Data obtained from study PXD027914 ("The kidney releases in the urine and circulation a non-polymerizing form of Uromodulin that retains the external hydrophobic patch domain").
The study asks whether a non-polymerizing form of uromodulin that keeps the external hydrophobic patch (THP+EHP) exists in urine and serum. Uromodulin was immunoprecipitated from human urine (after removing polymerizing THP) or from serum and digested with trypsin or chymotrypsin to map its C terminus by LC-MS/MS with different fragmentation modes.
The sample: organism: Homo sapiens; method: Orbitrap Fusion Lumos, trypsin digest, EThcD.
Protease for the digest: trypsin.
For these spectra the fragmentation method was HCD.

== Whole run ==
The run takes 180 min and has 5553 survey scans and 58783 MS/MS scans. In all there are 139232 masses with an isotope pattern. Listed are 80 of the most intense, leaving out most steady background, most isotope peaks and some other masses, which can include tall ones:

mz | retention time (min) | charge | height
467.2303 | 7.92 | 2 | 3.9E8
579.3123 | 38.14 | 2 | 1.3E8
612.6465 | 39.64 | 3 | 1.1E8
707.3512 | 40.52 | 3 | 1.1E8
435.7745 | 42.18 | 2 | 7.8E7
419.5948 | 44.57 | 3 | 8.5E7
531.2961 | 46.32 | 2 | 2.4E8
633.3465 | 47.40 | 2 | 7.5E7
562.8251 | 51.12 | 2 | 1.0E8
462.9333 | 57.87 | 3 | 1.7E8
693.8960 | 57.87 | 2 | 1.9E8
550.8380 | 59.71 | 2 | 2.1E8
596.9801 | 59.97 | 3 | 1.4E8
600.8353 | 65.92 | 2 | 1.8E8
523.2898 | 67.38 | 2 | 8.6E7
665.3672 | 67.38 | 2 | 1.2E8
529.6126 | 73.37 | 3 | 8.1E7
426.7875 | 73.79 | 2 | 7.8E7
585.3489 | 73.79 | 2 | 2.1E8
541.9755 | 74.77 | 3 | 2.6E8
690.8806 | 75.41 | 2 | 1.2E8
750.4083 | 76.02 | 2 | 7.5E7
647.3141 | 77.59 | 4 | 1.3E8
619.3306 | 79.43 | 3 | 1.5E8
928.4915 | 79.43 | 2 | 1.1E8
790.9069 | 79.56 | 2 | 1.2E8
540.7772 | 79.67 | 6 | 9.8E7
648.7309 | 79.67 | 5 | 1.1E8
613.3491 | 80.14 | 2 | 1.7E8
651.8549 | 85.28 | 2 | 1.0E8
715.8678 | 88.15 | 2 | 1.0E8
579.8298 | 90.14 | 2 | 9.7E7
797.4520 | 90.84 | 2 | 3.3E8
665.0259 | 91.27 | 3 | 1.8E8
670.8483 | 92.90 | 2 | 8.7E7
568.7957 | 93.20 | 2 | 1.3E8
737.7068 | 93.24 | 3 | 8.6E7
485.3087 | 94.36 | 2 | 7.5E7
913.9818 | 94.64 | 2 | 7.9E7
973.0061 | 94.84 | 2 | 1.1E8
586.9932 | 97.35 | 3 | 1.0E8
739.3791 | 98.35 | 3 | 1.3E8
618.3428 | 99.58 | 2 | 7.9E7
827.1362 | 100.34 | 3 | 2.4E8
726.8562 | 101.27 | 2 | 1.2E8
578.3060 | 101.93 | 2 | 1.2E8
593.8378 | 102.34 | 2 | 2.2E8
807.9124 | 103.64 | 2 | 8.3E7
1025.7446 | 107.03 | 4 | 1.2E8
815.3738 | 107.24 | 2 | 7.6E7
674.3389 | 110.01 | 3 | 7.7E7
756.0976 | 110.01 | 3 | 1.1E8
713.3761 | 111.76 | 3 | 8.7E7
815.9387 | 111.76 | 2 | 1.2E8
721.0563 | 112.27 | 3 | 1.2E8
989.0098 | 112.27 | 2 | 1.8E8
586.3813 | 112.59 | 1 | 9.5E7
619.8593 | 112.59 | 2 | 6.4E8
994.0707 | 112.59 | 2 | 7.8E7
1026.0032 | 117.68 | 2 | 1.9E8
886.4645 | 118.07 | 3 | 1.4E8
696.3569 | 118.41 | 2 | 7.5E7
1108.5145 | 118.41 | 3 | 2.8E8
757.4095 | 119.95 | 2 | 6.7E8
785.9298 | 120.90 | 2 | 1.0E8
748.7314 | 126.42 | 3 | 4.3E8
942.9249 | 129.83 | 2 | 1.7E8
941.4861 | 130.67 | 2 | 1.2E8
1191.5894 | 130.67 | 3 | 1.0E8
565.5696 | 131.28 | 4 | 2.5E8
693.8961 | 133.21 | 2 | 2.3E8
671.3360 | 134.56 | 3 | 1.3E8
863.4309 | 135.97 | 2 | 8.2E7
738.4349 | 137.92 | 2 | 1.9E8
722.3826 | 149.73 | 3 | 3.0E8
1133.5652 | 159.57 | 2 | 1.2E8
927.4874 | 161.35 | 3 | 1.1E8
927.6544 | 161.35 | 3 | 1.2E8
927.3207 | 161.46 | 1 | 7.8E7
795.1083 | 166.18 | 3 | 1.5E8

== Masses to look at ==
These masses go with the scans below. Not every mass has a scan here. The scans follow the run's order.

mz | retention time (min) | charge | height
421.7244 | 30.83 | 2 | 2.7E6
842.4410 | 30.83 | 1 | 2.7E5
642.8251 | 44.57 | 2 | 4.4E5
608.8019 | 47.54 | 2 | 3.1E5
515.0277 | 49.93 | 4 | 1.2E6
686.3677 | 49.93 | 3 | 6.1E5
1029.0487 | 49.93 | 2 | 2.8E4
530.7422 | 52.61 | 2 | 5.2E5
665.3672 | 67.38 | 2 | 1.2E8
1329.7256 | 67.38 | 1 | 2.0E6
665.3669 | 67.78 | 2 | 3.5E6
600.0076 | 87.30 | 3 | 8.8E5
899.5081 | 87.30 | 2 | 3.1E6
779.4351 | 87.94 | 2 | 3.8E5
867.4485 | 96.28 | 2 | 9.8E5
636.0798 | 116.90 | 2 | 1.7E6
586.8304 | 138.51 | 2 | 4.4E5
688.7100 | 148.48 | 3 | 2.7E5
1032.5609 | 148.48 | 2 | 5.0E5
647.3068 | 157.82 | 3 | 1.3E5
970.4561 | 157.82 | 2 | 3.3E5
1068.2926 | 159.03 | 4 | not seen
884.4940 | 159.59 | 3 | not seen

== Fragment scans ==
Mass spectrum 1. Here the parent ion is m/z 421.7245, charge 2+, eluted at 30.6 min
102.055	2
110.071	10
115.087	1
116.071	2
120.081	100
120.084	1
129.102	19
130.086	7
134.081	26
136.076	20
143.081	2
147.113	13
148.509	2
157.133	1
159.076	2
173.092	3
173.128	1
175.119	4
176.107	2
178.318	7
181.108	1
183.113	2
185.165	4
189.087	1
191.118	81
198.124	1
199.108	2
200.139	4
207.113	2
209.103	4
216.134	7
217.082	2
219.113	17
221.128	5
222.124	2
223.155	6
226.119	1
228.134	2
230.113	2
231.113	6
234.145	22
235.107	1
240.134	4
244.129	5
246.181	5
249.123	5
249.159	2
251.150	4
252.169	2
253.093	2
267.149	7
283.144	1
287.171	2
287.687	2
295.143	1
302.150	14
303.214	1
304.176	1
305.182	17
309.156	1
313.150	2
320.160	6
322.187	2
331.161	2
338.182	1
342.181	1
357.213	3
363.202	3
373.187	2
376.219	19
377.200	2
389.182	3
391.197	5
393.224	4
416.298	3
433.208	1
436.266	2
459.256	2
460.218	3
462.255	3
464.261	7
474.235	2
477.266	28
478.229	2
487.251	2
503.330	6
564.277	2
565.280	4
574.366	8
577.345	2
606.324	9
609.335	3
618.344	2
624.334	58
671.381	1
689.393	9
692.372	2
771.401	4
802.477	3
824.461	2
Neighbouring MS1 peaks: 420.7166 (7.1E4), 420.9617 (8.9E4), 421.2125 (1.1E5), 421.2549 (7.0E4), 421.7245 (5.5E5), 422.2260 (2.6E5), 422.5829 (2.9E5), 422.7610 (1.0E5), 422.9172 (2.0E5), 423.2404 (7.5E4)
Explained peaks: 115.087 -> int(AA-CO) | 120.081 -> imm(F) | 129.102 -> y1-H2O | 130.086 -> y1-NH3 | 143.081 -> int(AA) | 147.113 -> y1 | 159.076 -> int(AS) | 173.092 -> int(TA) | 191.118 -> a2 | 216.134 -> y2-H2O | 219.113 -> b2 | 221.128 -> int(FT-CO) | 226.119 -> int(TAA-H2O) | 230.113 -> int(AAS) | 231.113 -> int(FT-H2O) | 234.145 -> y2 | 244.129 -> int(TAA) | 249.123 -> int(FT) | 267.149 -> int(FF-CO) | 287.171 -> y3-H2O | 295.143 -> int(FF) | 302.150 -> int(FTA-H2O) | 305.182 -> y3 | 320.160 -> int(FTA) | 331.161 -> int(TAAS) | 376.219 -> y4 | 377.200 -> y7-H2O(2+) | 391.197 -> int(FTAA) | 459.256 -> y5-H2O | 477.266 -> y5 | 606.324 -> y6-H2O | 624.334 -> y6 | 771.401 -> y7
Top hit: AFFTAASK (99%)

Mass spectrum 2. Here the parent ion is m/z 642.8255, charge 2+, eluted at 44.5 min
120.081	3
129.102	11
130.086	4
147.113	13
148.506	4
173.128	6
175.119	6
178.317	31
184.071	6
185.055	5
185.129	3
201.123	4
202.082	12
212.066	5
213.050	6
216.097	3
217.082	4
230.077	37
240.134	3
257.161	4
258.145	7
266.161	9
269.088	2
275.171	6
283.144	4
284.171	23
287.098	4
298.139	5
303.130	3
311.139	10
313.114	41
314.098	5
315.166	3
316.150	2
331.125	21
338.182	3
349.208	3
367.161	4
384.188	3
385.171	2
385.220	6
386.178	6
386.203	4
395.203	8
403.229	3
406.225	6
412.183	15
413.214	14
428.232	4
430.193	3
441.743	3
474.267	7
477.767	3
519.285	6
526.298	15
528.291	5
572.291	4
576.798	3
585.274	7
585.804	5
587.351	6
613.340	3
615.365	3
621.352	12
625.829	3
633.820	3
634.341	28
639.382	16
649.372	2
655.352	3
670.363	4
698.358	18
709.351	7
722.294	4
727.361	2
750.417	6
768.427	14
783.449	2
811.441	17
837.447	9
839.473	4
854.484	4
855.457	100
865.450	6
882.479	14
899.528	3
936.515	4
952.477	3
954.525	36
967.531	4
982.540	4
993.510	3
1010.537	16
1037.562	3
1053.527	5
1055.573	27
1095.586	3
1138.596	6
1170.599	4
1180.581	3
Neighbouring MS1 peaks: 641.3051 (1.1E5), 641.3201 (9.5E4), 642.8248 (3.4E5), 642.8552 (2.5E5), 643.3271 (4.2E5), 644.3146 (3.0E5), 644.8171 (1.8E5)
Explained peaks: 129.102 -> y1-H2O | 130.086 -> y1-NH3 | 147.113 -> y1 | 173.128 -> int(TV-CO) | 201.123 -> int(TV) | 202.082 -> a2 | 212.066 -> b2-H2O | 213.050 -> b2-NH3 | 217.082 -> int(DT) | 230.077 -> b2 | 266.161 -> y2-H2O | 284.171 -> y2 | 298.139 -> int(DTV-H2O) | 303.130 -> a3 | 313.114 -> b3-H2O | 314.098 -> b3-NH3 | 316.150 -> int(DTV) | 331.125 -> b3 | 395.203 -> y3-H2O | 412.183 -> b4-H2O | 413.214 -> y3 | 428.232 -> y7(2+) | 430.193 -> b4 | 477.767 -> y8(2+) | 519.285 -> y9-H2O(2+) | 526.298 -> y4 | 528.291 -> y9(2+) | 576.798 -> y10-H2O(2+) | 585.804 -> y10(2+) | 633.820 -> precursor-H2O(2+) | 639.382 -> y5 | 750.417 -> y6-H2O | 768.427 -> y6 | 837.447 -> y7-H2O | 855.457 -> y7 | 936.515 -> y8-H2O | 954.525 -> y8 | 1037.562 -> y9-H2O | 1055.573 -> y9 | 1170.599 -> y10
Top hit: NDTVSEIIEHK (99%)

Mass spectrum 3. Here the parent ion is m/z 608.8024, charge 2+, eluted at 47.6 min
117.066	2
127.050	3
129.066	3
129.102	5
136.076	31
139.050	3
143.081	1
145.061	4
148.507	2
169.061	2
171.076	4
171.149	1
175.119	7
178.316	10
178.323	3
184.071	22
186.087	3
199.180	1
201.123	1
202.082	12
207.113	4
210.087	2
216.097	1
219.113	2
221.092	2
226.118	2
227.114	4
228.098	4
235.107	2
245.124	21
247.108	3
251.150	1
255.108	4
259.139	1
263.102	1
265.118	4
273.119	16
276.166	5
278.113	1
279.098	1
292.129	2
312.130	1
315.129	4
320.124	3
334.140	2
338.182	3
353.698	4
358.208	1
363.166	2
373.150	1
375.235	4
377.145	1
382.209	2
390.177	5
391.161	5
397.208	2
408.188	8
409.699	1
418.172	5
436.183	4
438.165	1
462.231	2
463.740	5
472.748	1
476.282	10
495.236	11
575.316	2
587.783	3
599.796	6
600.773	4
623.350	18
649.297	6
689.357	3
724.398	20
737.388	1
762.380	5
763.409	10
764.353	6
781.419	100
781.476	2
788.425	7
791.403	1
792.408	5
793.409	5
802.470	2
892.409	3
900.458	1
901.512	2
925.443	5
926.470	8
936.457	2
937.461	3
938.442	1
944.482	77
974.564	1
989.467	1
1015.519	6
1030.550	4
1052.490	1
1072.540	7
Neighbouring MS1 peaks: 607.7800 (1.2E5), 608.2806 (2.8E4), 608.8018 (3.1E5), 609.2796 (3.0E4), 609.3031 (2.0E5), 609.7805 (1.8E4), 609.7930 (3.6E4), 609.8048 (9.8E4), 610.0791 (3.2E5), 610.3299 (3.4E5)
Explained peaks: 117.066 -> a2 | 127.050 -> b2-H2O | 129.066 -> int(GA) | 136.076 -> imm(Y) | 145.061 -> b2 | 175.119 -> y1 | 184.071 -> b3-H2O | 201.123 -> int(TV) | 202.082 -> b3 | 207.113 -> int(AY-CO) | 216.097 -> int(SGA) | 221.092 -> int(YG) | 235.107 -> int(AY) | 245.124 -> a4 | 255.108 -> b4-H2O | 259.139 -> y2-NH3 | 273.119 -> b4 | 276.166 -> y2 | 292.129 -> int(GAY) | 353.698 -> y6-H2O(2+) | 358.208 -> y3-NH3 | 375.235 -> y3 | 382.209 -> y7-H2O(2+) | 408.188 -> a5 | 418.172 -> b5-H2O | 436.183 -> b5 | 463.740 -> y8-H2O(2+) | 472.748 -> y8(2+) | 476.282 -> y4 | 599.796 -> precursor-H2O(2+) | 623.350 -> y5 | 724.398 -> y6 | 763.409 -> y7-H2O | 781.419 -> y7 | 926.470 -> y8-H2O | 944.482 -> y8 | 1015.519 -> y9 | 1072.540 -> y10
Top hit: GSGAYGTFTVTR (99%)

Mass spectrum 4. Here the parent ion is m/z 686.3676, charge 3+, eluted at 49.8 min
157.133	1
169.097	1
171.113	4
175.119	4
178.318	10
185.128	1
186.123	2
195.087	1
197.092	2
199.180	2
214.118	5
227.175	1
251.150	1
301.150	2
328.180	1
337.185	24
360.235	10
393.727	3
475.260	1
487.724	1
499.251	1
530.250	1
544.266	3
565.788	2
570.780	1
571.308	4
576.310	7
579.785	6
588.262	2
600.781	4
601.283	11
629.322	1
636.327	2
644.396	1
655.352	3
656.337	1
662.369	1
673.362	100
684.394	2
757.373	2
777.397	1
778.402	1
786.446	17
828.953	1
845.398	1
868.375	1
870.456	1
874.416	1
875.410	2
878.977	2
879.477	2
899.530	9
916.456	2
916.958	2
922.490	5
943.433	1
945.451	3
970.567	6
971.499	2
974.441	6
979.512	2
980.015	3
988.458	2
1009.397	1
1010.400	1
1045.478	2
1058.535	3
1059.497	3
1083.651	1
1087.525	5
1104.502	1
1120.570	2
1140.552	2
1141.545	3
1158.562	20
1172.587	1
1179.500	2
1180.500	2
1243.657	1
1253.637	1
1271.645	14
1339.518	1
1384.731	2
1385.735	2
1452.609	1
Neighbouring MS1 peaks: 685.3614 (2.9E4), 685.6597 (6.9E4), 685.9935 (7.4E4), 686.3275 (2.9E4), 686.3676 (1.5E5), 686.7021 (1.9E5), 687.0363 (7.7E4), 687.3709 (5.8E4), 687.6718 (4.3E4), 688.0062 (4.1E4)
Explained peaks: 157.133 -> int(LA-CO) | 175.119 -> y1 | 185.128 -> int(LA) | 186.123 -> a2 | 197.092 -> b2-NH3 | 199.180 -> int(LL-CO) | 214.118 -> b2 | 227.175 -> int(LL) | 301.150 -> b3 | 328.180 -> y6-H2O(2+) | 337.185 -> y6(2+) | 360.235 -> y3 | 393.727 -> y7(2+) | 475.260 -> y4 | 487.724 -> b9(2+) | 499.251 -> int(PTDGK) | 544.266 -> b10(2+) | 570.780 -> b11-H2O(2+) | 576.310 -> y5 | 579.785 -> b11(2+) | 588.262 -> b6 | 636.327 -> b12(2+) | 655.352 -> y6-H2O | 656.337 -> y6-NH3 | 662.369 -> y12-H2O(2+) | 673.362 -> y6 | 786.446 -> y7 | 845.398 -> b8 | 870.456 -> y16-NH3(2+) | 878.977 -> y16(2+) | 879.477 -> y16(2+) M+1 | 899.530 -> y8 | 922.490 -> y17(2+) | 970.567 -> y9 | 974.441 -> b9 | 979.512 -> y18(2+) | 980.015 -> y18(2+) M+1 | 1083.651 -> y10 | 1087.525 -> b10 | 1140.552 -> b11-H2O | 1141.545 -> b11-NH3 | 1158.562 -> b11 | 1243.657 -> a12 | 1253.637 -> b12-H2O | 1271.645 -> b12 | 1384.731 -> b13 | 1385.735 -> b13 M+1
Top hit: VNSTGEKEELALLPTDGKR (99%)

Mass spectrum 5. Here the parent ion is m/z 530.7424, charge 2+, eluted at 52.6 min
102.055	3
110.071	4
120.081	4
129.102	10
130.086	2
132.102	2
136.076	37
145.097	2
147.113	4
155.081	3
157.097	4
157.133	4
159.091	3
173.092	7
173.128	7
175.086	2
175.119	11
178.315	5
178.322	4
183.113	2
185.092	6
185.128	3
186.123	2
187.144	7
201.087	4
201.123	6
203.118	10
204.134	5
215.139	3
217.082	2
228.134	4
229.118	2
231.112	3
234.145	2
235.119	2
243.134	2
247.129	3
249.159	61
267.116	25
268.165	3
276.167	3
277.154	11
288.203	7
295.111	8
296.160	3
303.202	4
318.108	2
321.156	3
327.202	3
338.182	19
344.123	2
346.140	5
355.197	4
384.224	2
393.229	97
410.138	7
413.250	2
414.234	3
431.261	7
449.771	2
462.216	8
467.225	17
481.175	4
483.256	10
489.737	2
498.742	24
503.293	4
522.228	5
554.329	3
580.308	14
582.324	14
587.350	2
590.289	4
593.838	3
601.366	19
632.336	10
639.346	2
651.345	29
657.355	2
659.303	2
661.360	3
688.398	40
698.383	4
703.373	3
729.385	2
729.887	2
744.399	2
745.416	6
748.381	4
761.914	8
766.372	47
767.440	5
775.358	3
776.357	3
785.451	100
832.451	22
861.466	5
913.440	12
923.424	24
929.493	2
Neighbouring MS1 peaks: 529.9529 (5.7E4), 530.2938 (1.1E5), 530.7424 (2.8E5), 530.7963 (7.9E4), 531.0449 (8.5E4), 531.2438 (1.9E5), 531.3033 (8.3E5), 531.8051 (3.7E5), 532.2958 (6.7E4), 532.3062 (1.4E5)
Explained peaks: 102.055 -> imm(E) | 120.081 -> imm(F) | 136.076 -> imm(Y) | 175.119 -> y1 | 231.112 -> b2-CH4SO | 267.116 -> a2 | 295.111 -> b2 | 321.156 -> y2-NH3 | 338.182 -> y2 | 346.140 -> b3-CH4SO | 410.138 -> b3 | 467.225 -> y3 | 481.175 -> b4 | 498.742 -> precursor-CH4SO(2+) | 522.228 -> precursor-NH3(2+) | 580.308 -> y4 | 651.345 -> y5 | 659.303 -> b6-CH4SO | 766.372 -> y6 | 913.440 -> y7
Top hit: M[+15.9949]FDAIEYR (95%)
Probable second peptide in the scan: YLPSGIQVGK, 2+, precursor 531.30. Ions: 147.113 -> y1 | 204.134 -> y2 | 277.154 -> b2 | 303.202 -> y3 | 431.261 -> y4 | 601.366 -> y6 | 688.398 -> y7 | 785.451 -> y8

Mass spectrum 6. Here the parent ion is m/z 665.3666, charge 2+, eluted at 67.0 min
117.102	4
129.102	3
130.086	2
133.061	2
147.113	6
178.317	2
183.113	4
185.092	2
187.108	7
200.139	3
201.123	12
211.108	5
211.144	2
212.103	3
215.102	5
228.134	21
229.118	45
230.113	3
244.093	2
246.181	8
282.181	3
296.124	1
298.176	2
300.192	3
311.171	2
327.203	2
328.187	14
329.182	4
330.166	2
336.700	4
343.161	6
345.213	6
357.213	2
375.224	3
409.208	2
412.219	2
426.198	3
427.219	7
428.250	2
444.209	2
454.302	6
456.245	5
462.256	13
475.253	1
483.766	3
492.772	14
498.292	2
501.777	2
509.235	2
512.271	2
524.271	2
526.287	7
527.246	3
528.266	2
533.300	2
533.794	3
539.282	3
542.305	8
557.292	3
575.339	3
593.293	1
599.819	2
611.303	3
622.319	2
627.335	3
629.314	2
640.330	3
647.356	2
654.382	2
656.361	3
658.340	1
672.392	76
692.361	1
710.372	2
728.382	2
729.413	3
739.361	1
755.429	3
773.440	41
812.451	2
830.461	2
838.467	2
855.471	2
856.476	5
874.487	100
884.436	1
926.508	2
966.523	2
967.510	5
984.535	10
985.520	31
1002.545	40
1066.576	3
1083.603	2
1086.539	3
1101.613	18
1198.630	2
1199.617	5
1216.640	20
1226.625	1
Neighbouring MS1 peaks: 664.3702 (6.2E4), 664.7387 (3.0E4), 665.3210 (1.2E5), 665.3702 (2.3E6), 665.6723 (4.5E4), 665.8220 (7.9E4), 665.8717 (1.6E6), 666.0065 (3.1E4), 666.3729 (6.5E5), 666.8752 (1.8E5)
Explained peaks: 129.102 -> y1-H2O | 130.086 -> y1-NH3 | 147.113 -> y1 | 187.108 -> int(DV-CO) | 200.139 -> int(VQ-CO) | 201.123 -> a2 | 211.108 -> b2-H2O | 211.144 -> int(PL) | 212.103 -> int(QT-H2O) | 215.102 -> int(DV) | 228.134 -> int(VQ) | 229.118 -> b2 | 230.113 -> int(QT) | 246.181 -> y2 | 298.176 -> int(PLS) | 300.192 -> a3 | 311.171 -> int(VQT-H2O) | 328.187 -> b3 | 329.182 -> int(VQT) | 330.166 -> int(LSE) | 336.700 -> y6(2+) | 343.161 -> int(DVQ) | 357.213 -> y3-H2O | 375.224 -> y3 | 427.219 -> int(PLSE) | 428.250 -> a4 | 444.209 -> int(DVQT) | 456.245 -> b4 | 462.256 -> y4 | 492.772 -> y9-H2O(2+) | 501.777 -> y9(2+) | 526.287 -> int(PLSEV) | 539.282 -> b5-H2O | 542.305 -> y10-H2O(2+) | 557.292 -> b5 | 575.339 -> y5 | 599.819 -> y11-H2O(2+) | 640.330 -> b6-H2O | 654.382 -> y6-H2O | 656.361 -> precursor-H2O(2+) | 658.340 -> b6 | 672.392 -> y6 | 755.429 -> y7-H2O | 773.440 -> y7 | 856.476 -> y8-H2O | 874.487 -> y8 | 984.535 -> y9-H2O | 985.520 -> y9-NH3 | 1002.545 -> y9 | 1083.603 -> y10-H2O | 1101.613 -> y10 | 1198.630 -> y11-H2O | 1199.617 -> y11-NH3 | 1216.640 -> y11
Top hit: IDVQTTPLSEVK (99%)
Probable second peptide in the scan: DQC[+57.0215]ATNWPPLK, 2+, precursor 665.32. Ions: 244.093 -> b2 | 454.302 -> y4 | 855.471 -> y7 | 926.508 -> y8 | 1086.539 -> y9

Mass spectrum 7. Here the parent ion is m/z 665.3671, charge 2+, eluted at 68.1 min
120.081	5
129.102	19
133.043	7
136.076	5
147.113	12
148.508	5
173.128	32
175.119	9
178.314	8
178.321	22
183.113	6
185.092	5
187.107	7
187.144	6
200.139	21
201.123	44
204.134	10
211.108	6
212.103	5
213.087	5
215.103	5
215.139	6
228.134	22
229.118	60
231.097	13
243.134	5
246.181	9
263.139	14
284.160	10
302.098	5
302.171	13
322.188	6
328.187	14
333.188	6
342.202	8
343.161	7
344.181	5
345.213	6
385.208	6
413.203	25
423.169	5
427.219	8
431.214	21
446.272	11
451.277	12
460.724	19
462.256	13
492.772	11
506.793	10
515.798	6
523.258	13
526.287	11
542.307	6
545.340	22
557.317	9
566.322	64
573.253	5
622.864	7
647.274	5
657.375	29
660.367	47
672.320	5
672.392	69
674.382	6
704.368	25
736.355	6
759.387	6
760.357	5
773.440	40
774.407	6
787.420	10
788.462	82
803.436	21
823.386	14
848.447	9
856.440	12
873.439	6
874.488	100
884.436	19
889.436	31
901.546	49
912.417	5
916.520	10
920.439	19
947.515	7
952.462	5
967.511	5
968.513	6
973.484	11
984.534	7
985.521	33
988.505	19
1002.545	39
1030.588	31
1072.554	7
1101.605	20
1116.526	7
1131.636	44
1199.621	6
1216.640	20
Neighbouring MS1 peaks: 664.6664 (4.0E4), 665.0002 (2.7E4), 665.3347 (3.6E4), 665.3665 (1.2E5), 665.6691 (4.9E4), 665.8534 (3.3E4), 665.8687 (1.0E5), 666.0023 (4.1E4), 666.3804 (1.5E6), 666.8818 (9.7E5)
Same precursor as scan 6. The peaks in common include scan 6's y2, y4, y6, y7, y8, y9, y10 and y11.
Explained peaks: 129.102 -> y1-H2O | 147.113 -> y1 | 201.123 -> a2 | 211.108 -> b2-H2O | 229.118 -> b2 | 246.181 -> y2 | 328.187 -> b3 | 343.161 -> int(DVQ) | 427.219 -> int(PLSE) | 462.256 -> y4 | 492.772 -> y9-H2O(2+) | 526.287 -> int(PLSEV) | 542.307 -> y10-H2O(2+) | 672.392 -> y6 | 773.440 -> y7 | 874.488 -> y8 | 984.534 -> y9-H2O | 985.521 -> y9-NH3 | 1002.545 -> y9 | 1101.605 -> y10 | 1199.621 -> y11-NH3 | 1216.640 -> y11
Top hit: IDVQTTPLSEVK (99%)

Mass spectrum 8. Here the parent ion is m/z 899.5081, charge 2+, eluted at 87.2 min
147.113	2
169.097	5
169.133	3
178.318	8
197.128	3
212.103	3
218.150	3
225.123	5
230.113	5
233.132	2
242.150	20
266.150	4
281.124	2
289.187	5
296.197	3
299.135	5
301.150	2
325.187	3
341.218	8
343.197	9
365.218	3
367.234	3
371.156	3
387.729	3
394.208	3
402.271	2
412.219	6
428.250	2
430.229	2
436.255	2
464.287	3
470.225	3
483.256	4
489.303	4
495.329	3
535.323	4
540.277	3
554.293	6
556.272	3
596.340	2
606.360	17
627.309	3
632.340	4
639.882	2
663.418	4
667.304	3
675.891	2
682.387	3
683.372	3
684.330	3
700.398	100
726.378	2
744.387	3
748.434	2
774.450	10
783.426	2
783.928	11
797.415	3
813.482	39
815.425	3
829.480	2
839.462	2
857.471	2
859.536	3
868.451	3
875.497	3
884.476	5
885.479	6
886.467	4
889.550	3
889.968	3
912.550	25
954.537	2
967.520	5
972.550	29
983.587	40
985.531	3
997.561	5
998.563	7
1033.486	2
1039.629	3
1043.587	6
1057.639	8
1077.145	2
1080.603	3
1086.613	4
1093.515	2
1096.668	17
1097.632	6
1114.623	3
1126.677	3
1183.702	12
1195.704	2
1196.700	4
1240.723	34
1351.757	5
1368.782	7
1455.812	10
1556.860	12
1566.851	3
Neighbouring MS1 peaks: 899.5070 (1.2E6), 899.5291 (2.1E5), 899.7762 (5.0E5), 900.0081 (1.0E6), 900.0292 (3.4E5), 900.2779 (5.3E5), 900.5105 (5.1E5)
Explained peaks: 147.113 -> y1 | 212.103 -> int(PN) | 218.150 -> y2 | 225.123 -> b2-NH3 | 230.113 -> int(QT) | 242.150 -> b2 | 281.124 -> int(PNS-H2O) | 289.187 -> y3 | 299.135 -> int(PNS) | 325.187 -> b3-H2O | 343.197 -> b3 | 402.271 -> y4 | 412.219 -> b4-H2O | 430.229 -> b4 | 483.256 -> int(PNSLA) | 489.303 -> y5 | 540.277 -> b5-H2O | 554.293 -> int(PNSLAA) | 675.891 -> y14-H2O(2+) | 682.387 -> y7-H2O | 683.372 -> y7-NH3 | 684.330 -> b7-H2O | 700.398 -> y7 | 797.415 -> b8-H2O | 813.482 -> y8 | 815.425 -> b8 | 868.451 -> b9-H2O | 886.467 -> b9 | 912.550 -> y9 | 967.520 -> b10-H2O | 983.587 -> y10 | 985.531 -> b10 | 1080.603 -> b11-H2O | 1096.668 -> y11 | 1183.702 -> y12 | 1240.723 -> y13 | 1351.757 -> y14-NH3 | 1368.782 -> y14 | 1455.812 -> y15 | 1556.860 -> y16
Top hit: LQTSQGSLAVIPNSLAAK (99%)

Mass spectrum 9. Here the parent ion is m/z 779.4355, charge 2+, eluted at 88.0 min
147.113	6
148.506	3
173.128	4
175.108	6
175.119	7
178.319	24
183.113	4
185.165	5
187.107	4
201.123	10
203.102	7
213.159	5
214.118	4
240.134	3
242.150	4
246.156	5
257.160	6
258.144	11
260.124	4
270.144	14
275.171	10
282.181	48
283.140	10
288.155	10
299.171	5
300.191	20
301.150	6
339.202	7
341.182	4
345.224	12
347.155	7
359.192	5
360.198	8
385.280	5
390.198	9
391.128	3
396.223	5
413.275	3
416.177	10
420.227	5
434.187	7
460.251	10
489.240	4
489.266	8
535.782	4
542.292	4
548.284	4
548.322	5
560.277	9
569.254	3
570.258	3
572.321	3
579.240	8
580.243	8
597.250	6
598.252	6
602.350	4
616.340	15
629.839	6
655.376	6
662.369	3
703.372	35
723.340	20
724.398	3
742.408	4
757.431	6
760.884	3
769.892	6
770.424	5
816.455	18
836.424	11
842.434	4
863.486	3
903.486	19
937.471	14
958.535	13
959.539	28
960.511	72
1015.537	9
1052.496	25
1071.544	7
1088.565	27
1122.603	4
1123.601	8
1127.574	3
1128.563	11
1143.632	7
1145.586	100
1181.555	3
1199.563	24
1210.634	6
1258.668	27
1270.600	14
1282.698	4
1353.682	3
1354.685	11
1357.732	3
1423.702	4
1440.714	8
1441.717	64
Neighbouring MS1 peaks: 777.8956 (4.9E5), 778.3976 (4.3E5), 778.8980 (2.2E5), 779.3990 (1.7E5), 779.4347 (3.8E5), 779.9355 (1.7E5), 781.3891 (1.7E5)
Explained peaks: no ion series assigned
Top hit: unidentified

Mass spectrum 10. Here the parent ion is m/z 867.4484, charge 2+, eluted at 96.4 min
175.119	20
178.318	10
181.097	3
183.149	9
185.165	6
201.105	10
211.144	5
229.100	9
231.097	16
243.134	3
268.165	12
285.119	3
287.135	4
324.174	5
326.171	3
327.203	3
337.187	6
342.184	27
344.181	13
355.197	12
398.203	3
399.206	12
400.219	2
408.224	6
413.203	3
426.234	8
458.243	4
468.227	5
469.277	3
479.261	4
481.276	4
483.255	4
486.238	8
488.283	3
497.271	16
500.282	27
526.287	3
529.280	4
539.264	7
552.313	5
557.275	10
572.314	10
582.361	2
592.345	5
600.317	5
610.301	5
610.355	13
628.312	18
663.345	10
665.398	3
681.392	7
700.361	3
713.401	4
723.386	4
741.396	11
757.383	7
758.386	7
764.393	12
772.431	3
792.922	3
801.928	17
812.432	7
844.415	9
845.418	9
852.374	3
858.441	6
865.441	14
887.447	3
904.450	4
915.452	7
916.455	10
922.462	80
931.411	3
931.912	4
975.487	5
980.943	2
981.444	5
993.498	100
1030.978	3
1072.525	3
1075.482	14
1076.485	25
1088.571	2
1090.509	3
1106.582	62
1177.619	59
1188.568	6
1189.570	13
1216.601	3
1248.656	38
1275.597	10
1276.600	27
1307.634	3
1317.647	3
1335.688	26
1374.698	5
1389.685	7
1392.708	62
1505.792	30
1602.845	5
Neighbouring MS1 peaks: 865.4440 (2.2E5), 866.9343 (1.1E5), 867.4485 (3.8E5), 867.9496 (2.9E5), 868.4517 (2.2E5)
Explained peaks: 175.119 -> y1 | 183.149 -> int(PL-CO) | 201.105 -> a2 | 211.144 -> int(PL) | 229.100 -> b2 | 268.165 -> int(PLG) | 287.135 -> int(GSAA) | 324.174 -> b3-H2O | 326.171 -> int(PID) | 327.203 -> int(AALA) | 342.184 -> b3 | 355.197 -> int(PLGS) | 399.206 -> b4 | 426.234 -> int(PLGSA) | 458.243 -> a5 | 468.227 -> b5-H2O | 483.255 -> y4-NH3 | 486.238 -> b5 | 497.271 -> int(PLGSAA) | 500.282 -> y4 | 529.280 -> a6 | 539.264 -> b6-H2O | 557.275 -> b6 | 600.317 -> a7 | 610.301 -> b7-H2O | 628.312 -> b7 | 663.345 -> y5 | 713.401 -> a8 | 723.386 -> b8-H2O | 741.396 -> b8 | 764.393 -> y6 | 792.922 -> y16-H2O(2+) | 801.928 -> y16(2+) | 812.432 -> b9 | 858.441 -> precursor-H2O(2+) | 865.441 -> y7 | 904.450 -> y8-H2O | 922.462 -> y8 | 975.487 -> y9-H2O | 993.498 -> y9 | 1088.571 -> y10-H2O | 1106.582 -> y10 | 1177.619 -> y11 | 1216.601 -> b13-H2O | 1248.656 -> y12 | 1335.688 -> y13 | 1374.698 -> y14-H2O | 1392.708 -> y14 | 1505.792 -> y15 | 1602.845 -> y16
Top hit: MPLGSAALAGTTYPIDR (99%)

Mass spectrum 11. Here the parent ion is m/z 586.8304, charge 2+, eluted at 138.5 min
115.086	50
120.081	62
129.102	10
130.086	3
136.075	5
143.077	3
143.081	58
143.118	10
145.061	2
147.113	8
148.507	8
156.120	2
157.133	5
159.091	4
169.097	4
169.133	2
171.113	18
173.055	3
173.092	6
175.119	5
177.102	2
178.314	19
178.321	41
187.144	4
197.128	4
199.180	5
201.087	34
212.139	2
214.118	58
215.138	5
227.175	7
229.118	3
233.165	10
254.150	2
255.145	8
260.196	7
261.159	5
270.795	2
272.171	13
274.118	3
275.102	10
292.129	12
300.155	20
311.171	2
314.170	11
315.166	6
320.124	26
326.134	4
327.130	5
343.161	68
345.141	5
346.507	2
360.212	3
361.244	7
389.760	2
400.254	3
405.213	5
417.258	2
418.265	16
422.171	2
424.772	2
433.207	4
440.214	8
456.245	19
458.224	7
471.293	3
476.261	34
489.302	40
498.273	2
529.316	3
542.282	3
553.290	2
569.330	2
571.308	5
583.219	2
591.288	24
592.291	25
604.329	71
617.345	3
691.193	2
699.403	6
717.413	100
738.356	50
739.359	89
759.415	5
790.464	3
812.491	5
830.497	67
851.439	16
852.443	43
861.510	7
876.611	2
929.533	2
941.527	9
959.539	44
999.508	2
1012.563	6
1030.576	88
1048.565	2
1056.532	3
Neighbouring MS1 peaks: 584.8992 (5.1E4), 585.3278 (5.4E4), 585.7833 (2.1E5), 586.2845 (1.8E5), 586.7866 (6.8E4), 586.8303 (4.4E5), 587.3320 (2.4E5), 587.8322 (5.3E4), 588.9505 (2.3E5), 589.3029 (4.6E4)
Explained peaks: 129.102 -> y1-H2O | 130.086 -> y1-NH3 | 145.061 -> a2 | 147.113 -> y1 | 173.055 -> b2 | 260.196 -> y2 | 300.155 -> int(AID) | 315.166 -> a4 | 343.161 -> b4 | 361.244 -> y3 | 400.254 -> y4-H2O | 418.265 -> y4 | 456.245 -> b5 | 699.403 -> y7-H2O | 717.413 -> y7 | 812.491 -> y8-H2O | 830.497 -> y8
Top hit: GDLGLAIDGTLK (65%) or GDLGLIADGTLK (20%)

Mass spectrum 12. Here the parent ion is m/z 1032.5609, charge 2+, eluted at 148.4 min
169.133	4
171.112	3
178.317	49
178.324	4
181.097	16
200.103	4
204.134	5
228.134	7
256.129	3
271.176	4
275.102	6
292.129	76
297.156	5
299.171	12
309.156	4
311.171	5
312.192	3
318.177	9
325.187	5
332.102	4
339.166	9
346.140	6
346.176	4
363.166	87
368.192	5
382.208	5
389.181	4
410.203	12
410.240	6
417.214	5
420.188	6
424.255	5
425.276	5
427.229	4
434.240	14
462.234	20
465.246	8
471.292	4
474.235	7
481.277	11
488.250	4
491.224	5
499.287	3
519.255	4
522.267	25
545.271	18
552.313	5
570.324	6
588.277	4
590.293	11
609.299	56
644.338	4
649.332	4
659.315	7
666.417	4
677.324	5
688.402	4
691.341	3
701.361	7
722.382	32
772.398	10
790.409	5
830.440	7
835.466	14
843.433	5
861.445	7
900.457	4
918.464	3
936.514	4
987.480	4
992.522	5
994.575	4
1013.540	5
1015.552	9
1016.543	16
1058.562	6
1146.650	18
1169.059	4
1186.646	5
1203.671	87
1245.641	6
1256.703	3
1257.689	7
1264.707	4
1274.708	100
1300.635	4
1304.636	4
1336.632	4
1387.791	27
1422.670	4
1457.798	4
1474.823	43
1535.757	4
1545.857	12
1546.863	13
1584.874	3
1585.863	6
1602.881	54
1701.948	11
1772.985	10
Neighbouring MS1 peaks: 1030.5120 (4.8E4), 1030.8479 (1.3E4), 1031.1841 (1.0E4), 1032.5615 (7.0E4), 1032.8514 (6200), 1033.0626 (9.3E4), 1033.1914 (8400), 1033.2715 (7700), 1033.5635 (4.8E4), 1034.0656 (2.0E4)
Explained peaks: 171.112 -> int(AV) | 200.103 -> int(QA) | 204.134 -> y2 | 228.134 -> int(AVG) | 275.102 -> b2-NH3 | 292.129 -> b2 | 299.171 -> int(QAV) | 312.192 -> int(LPT) | 318.177 -> y3 | 346.140 -> b3-NH3 | 363.166 -> b3 | 425.276 -> int(LPTL) | 434.240 -> a4 | 462.234 -> b4 | 465.246 -> y4 | 519.255 -> b5 | 522.267 -> y5 | 590.293 -> b6 | 609.299 -> y6 | 649.332 -> a7 | 659.315 -> b7-H2O | 677.324 -> b7 | 722.382 -> y7 | 772.398 -> b8-H2O | 790.409 -> b8 | 835.466 -> y8 | 843.433 -> b9-H2O | 861.445 -> b9 | 900.457 -> b10-H2O | 918.464 -> b10 | 936.514 -> y9 | 1013.540 -> b11-H2O | 1015.552 -> y10-H2O | 1016.543 -> y10-NH3 | 1146.650 -> y11 | 1186.646 -> y12-NH3 | 1203.671 -> y12 | 1256.703 -> y13-H2O | 1257.689 -> y13-NH3 | 1274.708 -> y13 | 1387.791 -> y14 | 1457.798 -> y15-NH3 | 1474.823 -> y15 | 1545.857 -> y16 | 1546.863 -> y16 M+1 | 1584.874 -> y17-H2O | 1585.863 -> y17-NH3 | 1602.881 -> y17 | 1701.948 -> y18 | 1772.985 -> y19
Top hit: YQAVGASIAGLPTLLSGFNGK (99%)

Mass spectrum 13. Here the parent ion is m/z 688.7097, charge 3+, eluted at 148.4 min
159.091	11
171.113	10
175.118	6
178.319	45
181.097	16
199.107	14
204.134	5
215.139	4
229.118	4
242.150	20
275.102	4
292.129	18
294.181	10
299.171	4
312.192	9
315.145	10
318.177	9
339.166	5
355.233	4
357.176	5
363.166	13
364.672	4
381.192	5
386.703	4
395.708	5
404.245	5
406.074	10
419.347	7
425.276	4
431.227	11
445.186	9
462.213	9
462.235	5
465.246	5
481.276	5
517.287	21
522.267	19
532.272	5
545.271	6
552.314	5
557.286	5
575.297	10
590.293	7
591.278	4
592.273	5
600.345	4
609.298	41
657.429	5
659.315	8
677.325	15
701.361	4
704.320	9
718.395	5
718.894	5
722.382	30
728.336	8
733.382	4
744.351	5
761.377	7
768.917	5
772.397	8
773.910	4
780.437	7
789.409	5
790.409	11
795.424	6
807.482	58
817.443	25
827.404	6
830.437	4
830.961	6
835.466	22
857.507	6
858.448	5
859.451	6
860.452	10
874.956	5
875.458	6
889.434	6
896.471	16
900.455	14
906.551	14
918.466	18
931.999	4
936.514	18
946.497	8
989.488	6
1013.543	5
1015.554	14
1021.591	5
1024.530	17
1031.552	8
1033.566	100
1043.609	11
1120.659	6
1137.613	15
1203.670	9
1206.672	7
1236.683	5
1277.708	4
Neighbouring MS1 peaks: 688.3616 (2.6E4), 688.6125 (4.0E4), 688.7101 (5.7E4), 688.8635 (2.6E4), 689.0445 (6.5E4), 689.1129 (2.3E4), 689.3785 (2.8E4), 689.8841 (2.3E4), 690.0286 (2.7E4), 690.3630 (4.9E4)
The same neutral mass as scan 12, in a different charge state and at about the same time. The peaks in common include scan 12's y3, y4, y5, y6, y7, y8, y9 and y12.
Explained peaks: 171.113 -> int(AV) | 181.097 -> int(PT-H2O) | 199.107 -> int(PT) | 204.134 -> y2 | 215.139 -> int(TL) | 242.150 -> int(IAG) | 275.102 -> b2-NH3 | 292.129 -> b2 | 294.181 -> int(LPT-H2O) | 299.171 -> int(QAV) | 312.192 -> int(LPT) | 318.177 -> y3 | 355.233 -> int(IAGL) | 363.166 -> b3 | 425.276 -> int(LPTL) | 462.235 -> b4 | 465.246 -> y4 | 517.287 -> y10(2+) | 522.267 -> y5 | 590.293 -> b6 | 592.273 -> y6-NH3 | 609.298 -> y6 | 659.315 -> b7-H2O | 677.325 -> b7 | 722.382 -> y7 | 772.397 -> b8-H2O | 790.409 -> b8 | 835.466 -> y8 | 900.455 -> b10-H2O | 918.466 -> b10 | 936.514 -> y9 | 1013.543 -> b11-H2O | 1015.554 -> y10-H2O | 1031.552 -> b11 | 1033.566 -> y10 | 1203.670 -> y12
Top hit: YQAVGASIAGLPTLLSGFNGK (99%)

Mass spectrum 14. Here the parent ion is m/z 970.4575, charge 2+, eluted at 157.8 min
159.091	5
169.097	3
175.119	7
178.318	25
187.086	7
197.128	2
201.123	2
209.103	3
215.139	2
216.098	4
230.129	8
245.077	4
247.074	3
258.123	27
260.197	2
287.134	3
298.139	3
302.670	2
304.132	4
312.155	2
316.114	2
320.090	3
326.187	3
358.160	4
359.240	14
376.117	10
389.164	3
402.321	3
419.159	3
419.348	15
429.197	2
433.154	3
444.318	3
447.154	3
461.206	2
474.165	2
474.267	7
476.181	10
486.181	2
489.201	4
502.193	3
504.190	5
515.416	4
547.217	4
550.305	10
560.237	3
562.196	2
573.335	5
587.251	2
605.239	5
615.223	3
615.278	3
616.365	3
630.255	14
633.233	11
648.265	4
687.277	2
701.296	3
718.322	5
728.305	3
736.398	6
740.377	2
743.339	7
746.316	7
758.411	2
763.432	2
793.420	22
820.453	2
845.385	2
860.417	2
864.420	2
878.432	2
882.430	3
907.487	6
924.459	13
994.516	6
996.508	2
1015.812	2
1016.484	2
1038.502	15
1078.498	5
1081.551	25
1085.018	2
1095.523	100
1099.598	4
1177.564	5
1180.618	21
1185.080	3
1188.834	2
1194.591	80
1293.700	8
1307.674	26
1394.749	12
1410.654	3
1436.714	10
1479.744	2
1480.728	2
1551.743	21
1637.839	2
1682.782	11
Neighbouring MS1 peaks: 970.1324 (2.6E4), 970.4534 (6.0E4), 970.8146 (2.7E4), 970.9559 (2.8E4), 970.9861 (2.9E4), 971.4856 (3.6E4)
Explained peaks: 159.091 -> imm(W) | 175.119 -> y1 | 230.129 -> a2 | 245.077 -> int(DE) | 247.074 -> int(MD) | 258.123 -> b2 | 358.160 -> int(DEI) | 359.240 -> y3 | 376.117 -> int(MDE) | 389.164 -> b3 | 433.154 -> int(WMD) | 474.267 -> y4 | 486.181 -> b4-H2O | 489.201 -> int(MDEI) | 504.190 -> b4 | 562.196 -> int(WMDE) | 573.335 -> y5 | 605.239 -> a5 | 615.223 -> b5-H2O | 633.233 -> b5 | 718.322 -> a6 | 728.305 -> b6-H2O | 736.398 -> y6 | 746.316 -> b6 | 793.420 -> y7 | 845.385 -> b7 | 924.459 -> y8 | 1038.502 -> y9 | 1078.498 -> y10-NH3 | 1095.523 -> y10 | 1177.564 -> y11-NH3 | 1194.591 -> y11 | 1307.674 -> y12 | 1436.714 -> y13 | 1551.743 -> y14 | 1682.782 -> y15
Top hit: AWMDEIVGNMGYVDALR (99%)

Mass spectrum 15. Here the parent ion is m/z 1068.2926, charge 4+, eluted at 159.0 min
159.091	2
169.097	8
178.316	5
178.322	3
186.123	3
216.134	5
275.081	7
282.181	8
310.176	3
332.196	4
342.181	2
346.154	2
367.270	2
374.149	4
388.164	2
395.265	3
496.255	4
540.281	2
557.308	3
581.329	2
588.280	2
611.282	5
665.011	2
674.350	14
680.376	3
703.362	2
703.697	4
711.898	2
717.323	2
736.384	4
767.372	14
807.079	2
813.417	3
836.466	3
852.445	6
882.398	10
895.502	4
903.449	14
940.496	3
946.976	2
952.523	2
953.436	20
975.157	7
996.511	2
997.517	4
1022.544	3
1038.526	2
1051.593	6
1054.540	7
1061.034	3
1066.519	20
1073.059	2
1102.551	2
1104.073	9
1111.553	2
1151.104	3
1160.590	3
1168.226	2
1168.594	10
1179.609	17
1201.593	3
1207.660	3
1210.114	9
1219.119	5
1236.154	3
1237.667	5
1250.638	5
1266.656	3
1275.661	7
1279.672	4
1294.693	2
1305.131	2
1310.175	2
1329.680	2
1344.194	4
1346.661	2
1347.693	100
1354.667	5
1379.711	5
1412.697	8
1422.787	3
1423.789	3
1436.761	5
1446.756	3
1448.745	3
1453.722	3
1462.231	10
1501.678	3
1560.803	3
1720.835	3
Explained peaks: 159.091 -> imm(W) | 169.097 -> int(PA) | 186.123 -> int(GK) | 216.134 -> b2 | 275.081 -> int(C[+57.0215]N) | 282.181 -> int(PAI) | 310.176 -> y2 | 342.181 -> int(PPF) | 374.149 -> int(C[+57.0215]VN) | 388.164 -> int(LC[+57.0215]N) | 395.265 -> int(PAII) | 496.255 -> y3 | 540.281 -> b5-NH3 | 557.308 -> b5 | 581.329 -> int(PAIIAD) | 611.282 -> y4 | 674.350 -> y12(2+) | 703.362 -> b20(3+) | 703.697 -> b20(3+) M+1 | 711.898 -> b14(2+) | 736.384 -> b21(3+) | 767.372 -> y6 | 882.398 -> y7 | 895.502 -> b9 | 940.496 -> b18(2+) | 952.523 -> b10 | 953.436 -> y8 | 975.157 -> b27(3+) | 997.517 -> b19(2+) | 1051.593 -> b11 | 1054.540 -> b20(2+) | 1066.519 -> y9 | 1104.073 -> b21(2+) | 1168.594 -> b22(2+) | 1179.609 -> y10 | 1210.114 -> b23-H2O(2+) | 1219.119 -> b23(2+) | 1237.667 -> b12 | 1250.638 -> y11 | 1266.656 -> b24-H2O(2+) | 1275.661 -> b24(2+) | 1294.693 -> b13 | 1329.680 -> y12-H2O | 1346.661 -> b25-H2O(2+) | 1347.693 -> y12 | 1412.697 -> b26(2+) | 1422.787 -> b14 | 1423.789 -> b14 M+1 | 1446.756 -> y13 | 1453.722 -> b27-NH3(2+) | 1462.231 -> b27(2+) | 1560.803 -> y14 | 1720.835 -> y15
Top hit: SKPPFPAAVGVWGKPTC[+57.0215]VNNVETLC[+57.0215]NVPAIIADGVDWYK (99%)

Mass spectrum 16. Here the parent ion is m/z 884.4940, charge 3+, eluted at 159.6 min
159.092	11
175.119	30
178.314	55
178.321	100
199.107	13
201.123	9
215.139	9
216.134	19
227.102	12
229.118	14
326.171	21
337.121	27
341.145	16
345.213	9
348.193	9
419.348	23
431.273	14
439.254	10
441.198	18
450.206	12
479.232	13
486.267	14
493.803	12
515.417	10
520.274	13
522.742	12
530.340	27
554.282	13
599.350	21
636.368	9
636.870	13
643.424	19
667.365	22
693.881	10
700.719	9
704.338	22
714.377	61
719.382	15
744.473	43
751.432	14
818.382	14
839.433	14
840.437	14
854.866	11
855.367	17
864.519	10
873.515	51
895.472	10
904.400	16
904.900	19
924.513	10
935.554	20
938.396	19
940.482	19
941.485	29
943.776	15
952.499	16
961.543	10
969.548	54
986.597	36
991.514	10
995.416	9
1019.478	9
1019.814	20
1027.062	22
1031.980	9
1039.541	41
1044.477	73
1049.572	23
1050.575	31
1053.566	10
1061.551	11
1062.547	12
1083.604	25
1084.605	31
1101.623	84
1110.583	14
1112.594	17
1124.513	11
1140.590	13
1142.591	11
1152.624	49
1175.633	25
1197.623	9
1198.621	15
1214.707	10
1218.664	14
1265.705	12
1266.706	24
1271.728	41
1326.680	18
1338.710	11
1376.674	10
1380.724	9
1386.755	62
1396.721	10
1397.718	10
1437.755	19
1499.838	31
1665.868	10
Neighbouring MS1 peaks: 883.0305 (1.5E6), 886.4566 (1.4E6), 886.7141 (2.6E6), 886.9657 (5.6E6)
Explained peaks: 175.119 -> y1 | 199.107 -> b2-NH3 | 201.123 -> int(LD-CO) | 215.139 -> int(TL) | 216.134 -> b2 | 229.118 -> int(LD) | 326.171 -> int(LDP) | 431.273 -> y3 | 439.254 -> int(LDPL) | 441.198 -> int(DPLD) | 486.267 -> b5 | 493.803 -> y8(2+) | 520.274 -> b10(2+) | 530.340 -> y4 | 599.350 -> b6 | 636.368 -> y11(2+) | 636.870 -> y11(2+) M+1 | 643.424 -> y5 | 667.365 -> int(PLDIID) | 693.881 -> y12(2+) | 714.377 -> b7 | 719.382 -> b14(2+) | 744.473 -> y6 | 873.515 -> y7 | 924.513 -> b9 | 969.548 -> y17(2+) | 986.597 -> y8 | 1027.062 -> y18(2+) | 1039.541 -> b10 | 1083.604 -> y19(2+) | 1084.605 -> y9-NH3 | 1101.623 -> y9 | 1152.624 -> b11 | 1214.707 -> y10 | 1218.664 -> y22(2+) | 1265.705 -> b12 | 1271.728 -> y11 | 1380.724 -> b13 | 1386.755 -> y12 | 1437.755 -> b14 | 1499.838 -> y13 | 1665.868 -> b16
Top hit: SKGNVLDPLDIIDGIDLETLVQKR (99%)
Probable second peptide in the scan: RGAC[+57.0215]NYLC[+57.0215]KPADADDVLAALLSEHADLDTLVPENPMSVDR, 5+, precursor 883.23. Ions: 704.338 -> y6 | 818.382 -> y7 | 995.416 -> b8 | 1044.477 -> y9

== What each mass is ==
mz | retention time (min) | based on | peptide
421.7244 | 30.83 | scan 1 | AFFTAASK
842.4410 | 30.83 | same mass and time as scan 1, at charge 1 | AFFTAASK
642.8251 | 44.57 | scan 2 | NDTVSEIIEHK
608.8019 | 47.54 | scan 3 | GSGAYGTFTVTR
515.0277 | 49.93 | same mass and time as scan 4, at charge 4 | VNSTGEKEELALLPTDGKR
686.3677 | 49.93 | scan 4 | VNSTGEKEELALLPTDGKR
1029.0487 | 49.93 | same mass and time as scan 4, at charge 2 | VNSTGEKEELALLPTDGKR
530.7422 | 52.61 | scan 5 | M[+15.9949]FDAIEYR
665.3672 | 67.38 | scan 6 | IDVQTTPLSEVK
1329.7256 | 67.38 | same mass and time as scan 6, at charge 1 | IDVQTTPLSEVK
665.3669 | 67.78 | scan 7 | IDVQTTPLSEVK
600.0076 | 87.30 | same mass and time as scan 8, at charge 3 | LQTSQGSLAVIPNSLAAK
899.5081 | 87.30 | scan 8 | LQTSQGSLAVIPNSLAAK
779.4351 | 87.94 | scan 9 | no label
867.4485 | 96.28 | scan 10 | MPLGSAALAGTTYPIDR
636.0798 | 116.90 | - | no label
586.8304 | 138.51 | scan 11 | GDLGLAIDGTLK (uncertain)
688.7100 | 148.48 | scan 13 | YQAVGASIAGLPTLLSGFNGK
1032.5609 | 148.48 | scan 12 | YQAVGASIAGLPTLLSGFNGK
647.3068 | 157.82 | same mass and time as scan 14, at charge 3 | AWMDEIVGNMGYVDALR
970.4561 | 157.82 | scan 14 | AWMDEIVGNMGYVDALR
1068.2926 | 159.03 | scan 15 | SKPPFPAAVGVWGKPTC[+57.0215]VNNVETLC[+57.0215]NVPAIIADGVDWYK
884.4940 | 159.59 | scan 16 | SKGNVLDPLDIIDGIDLETLVQKR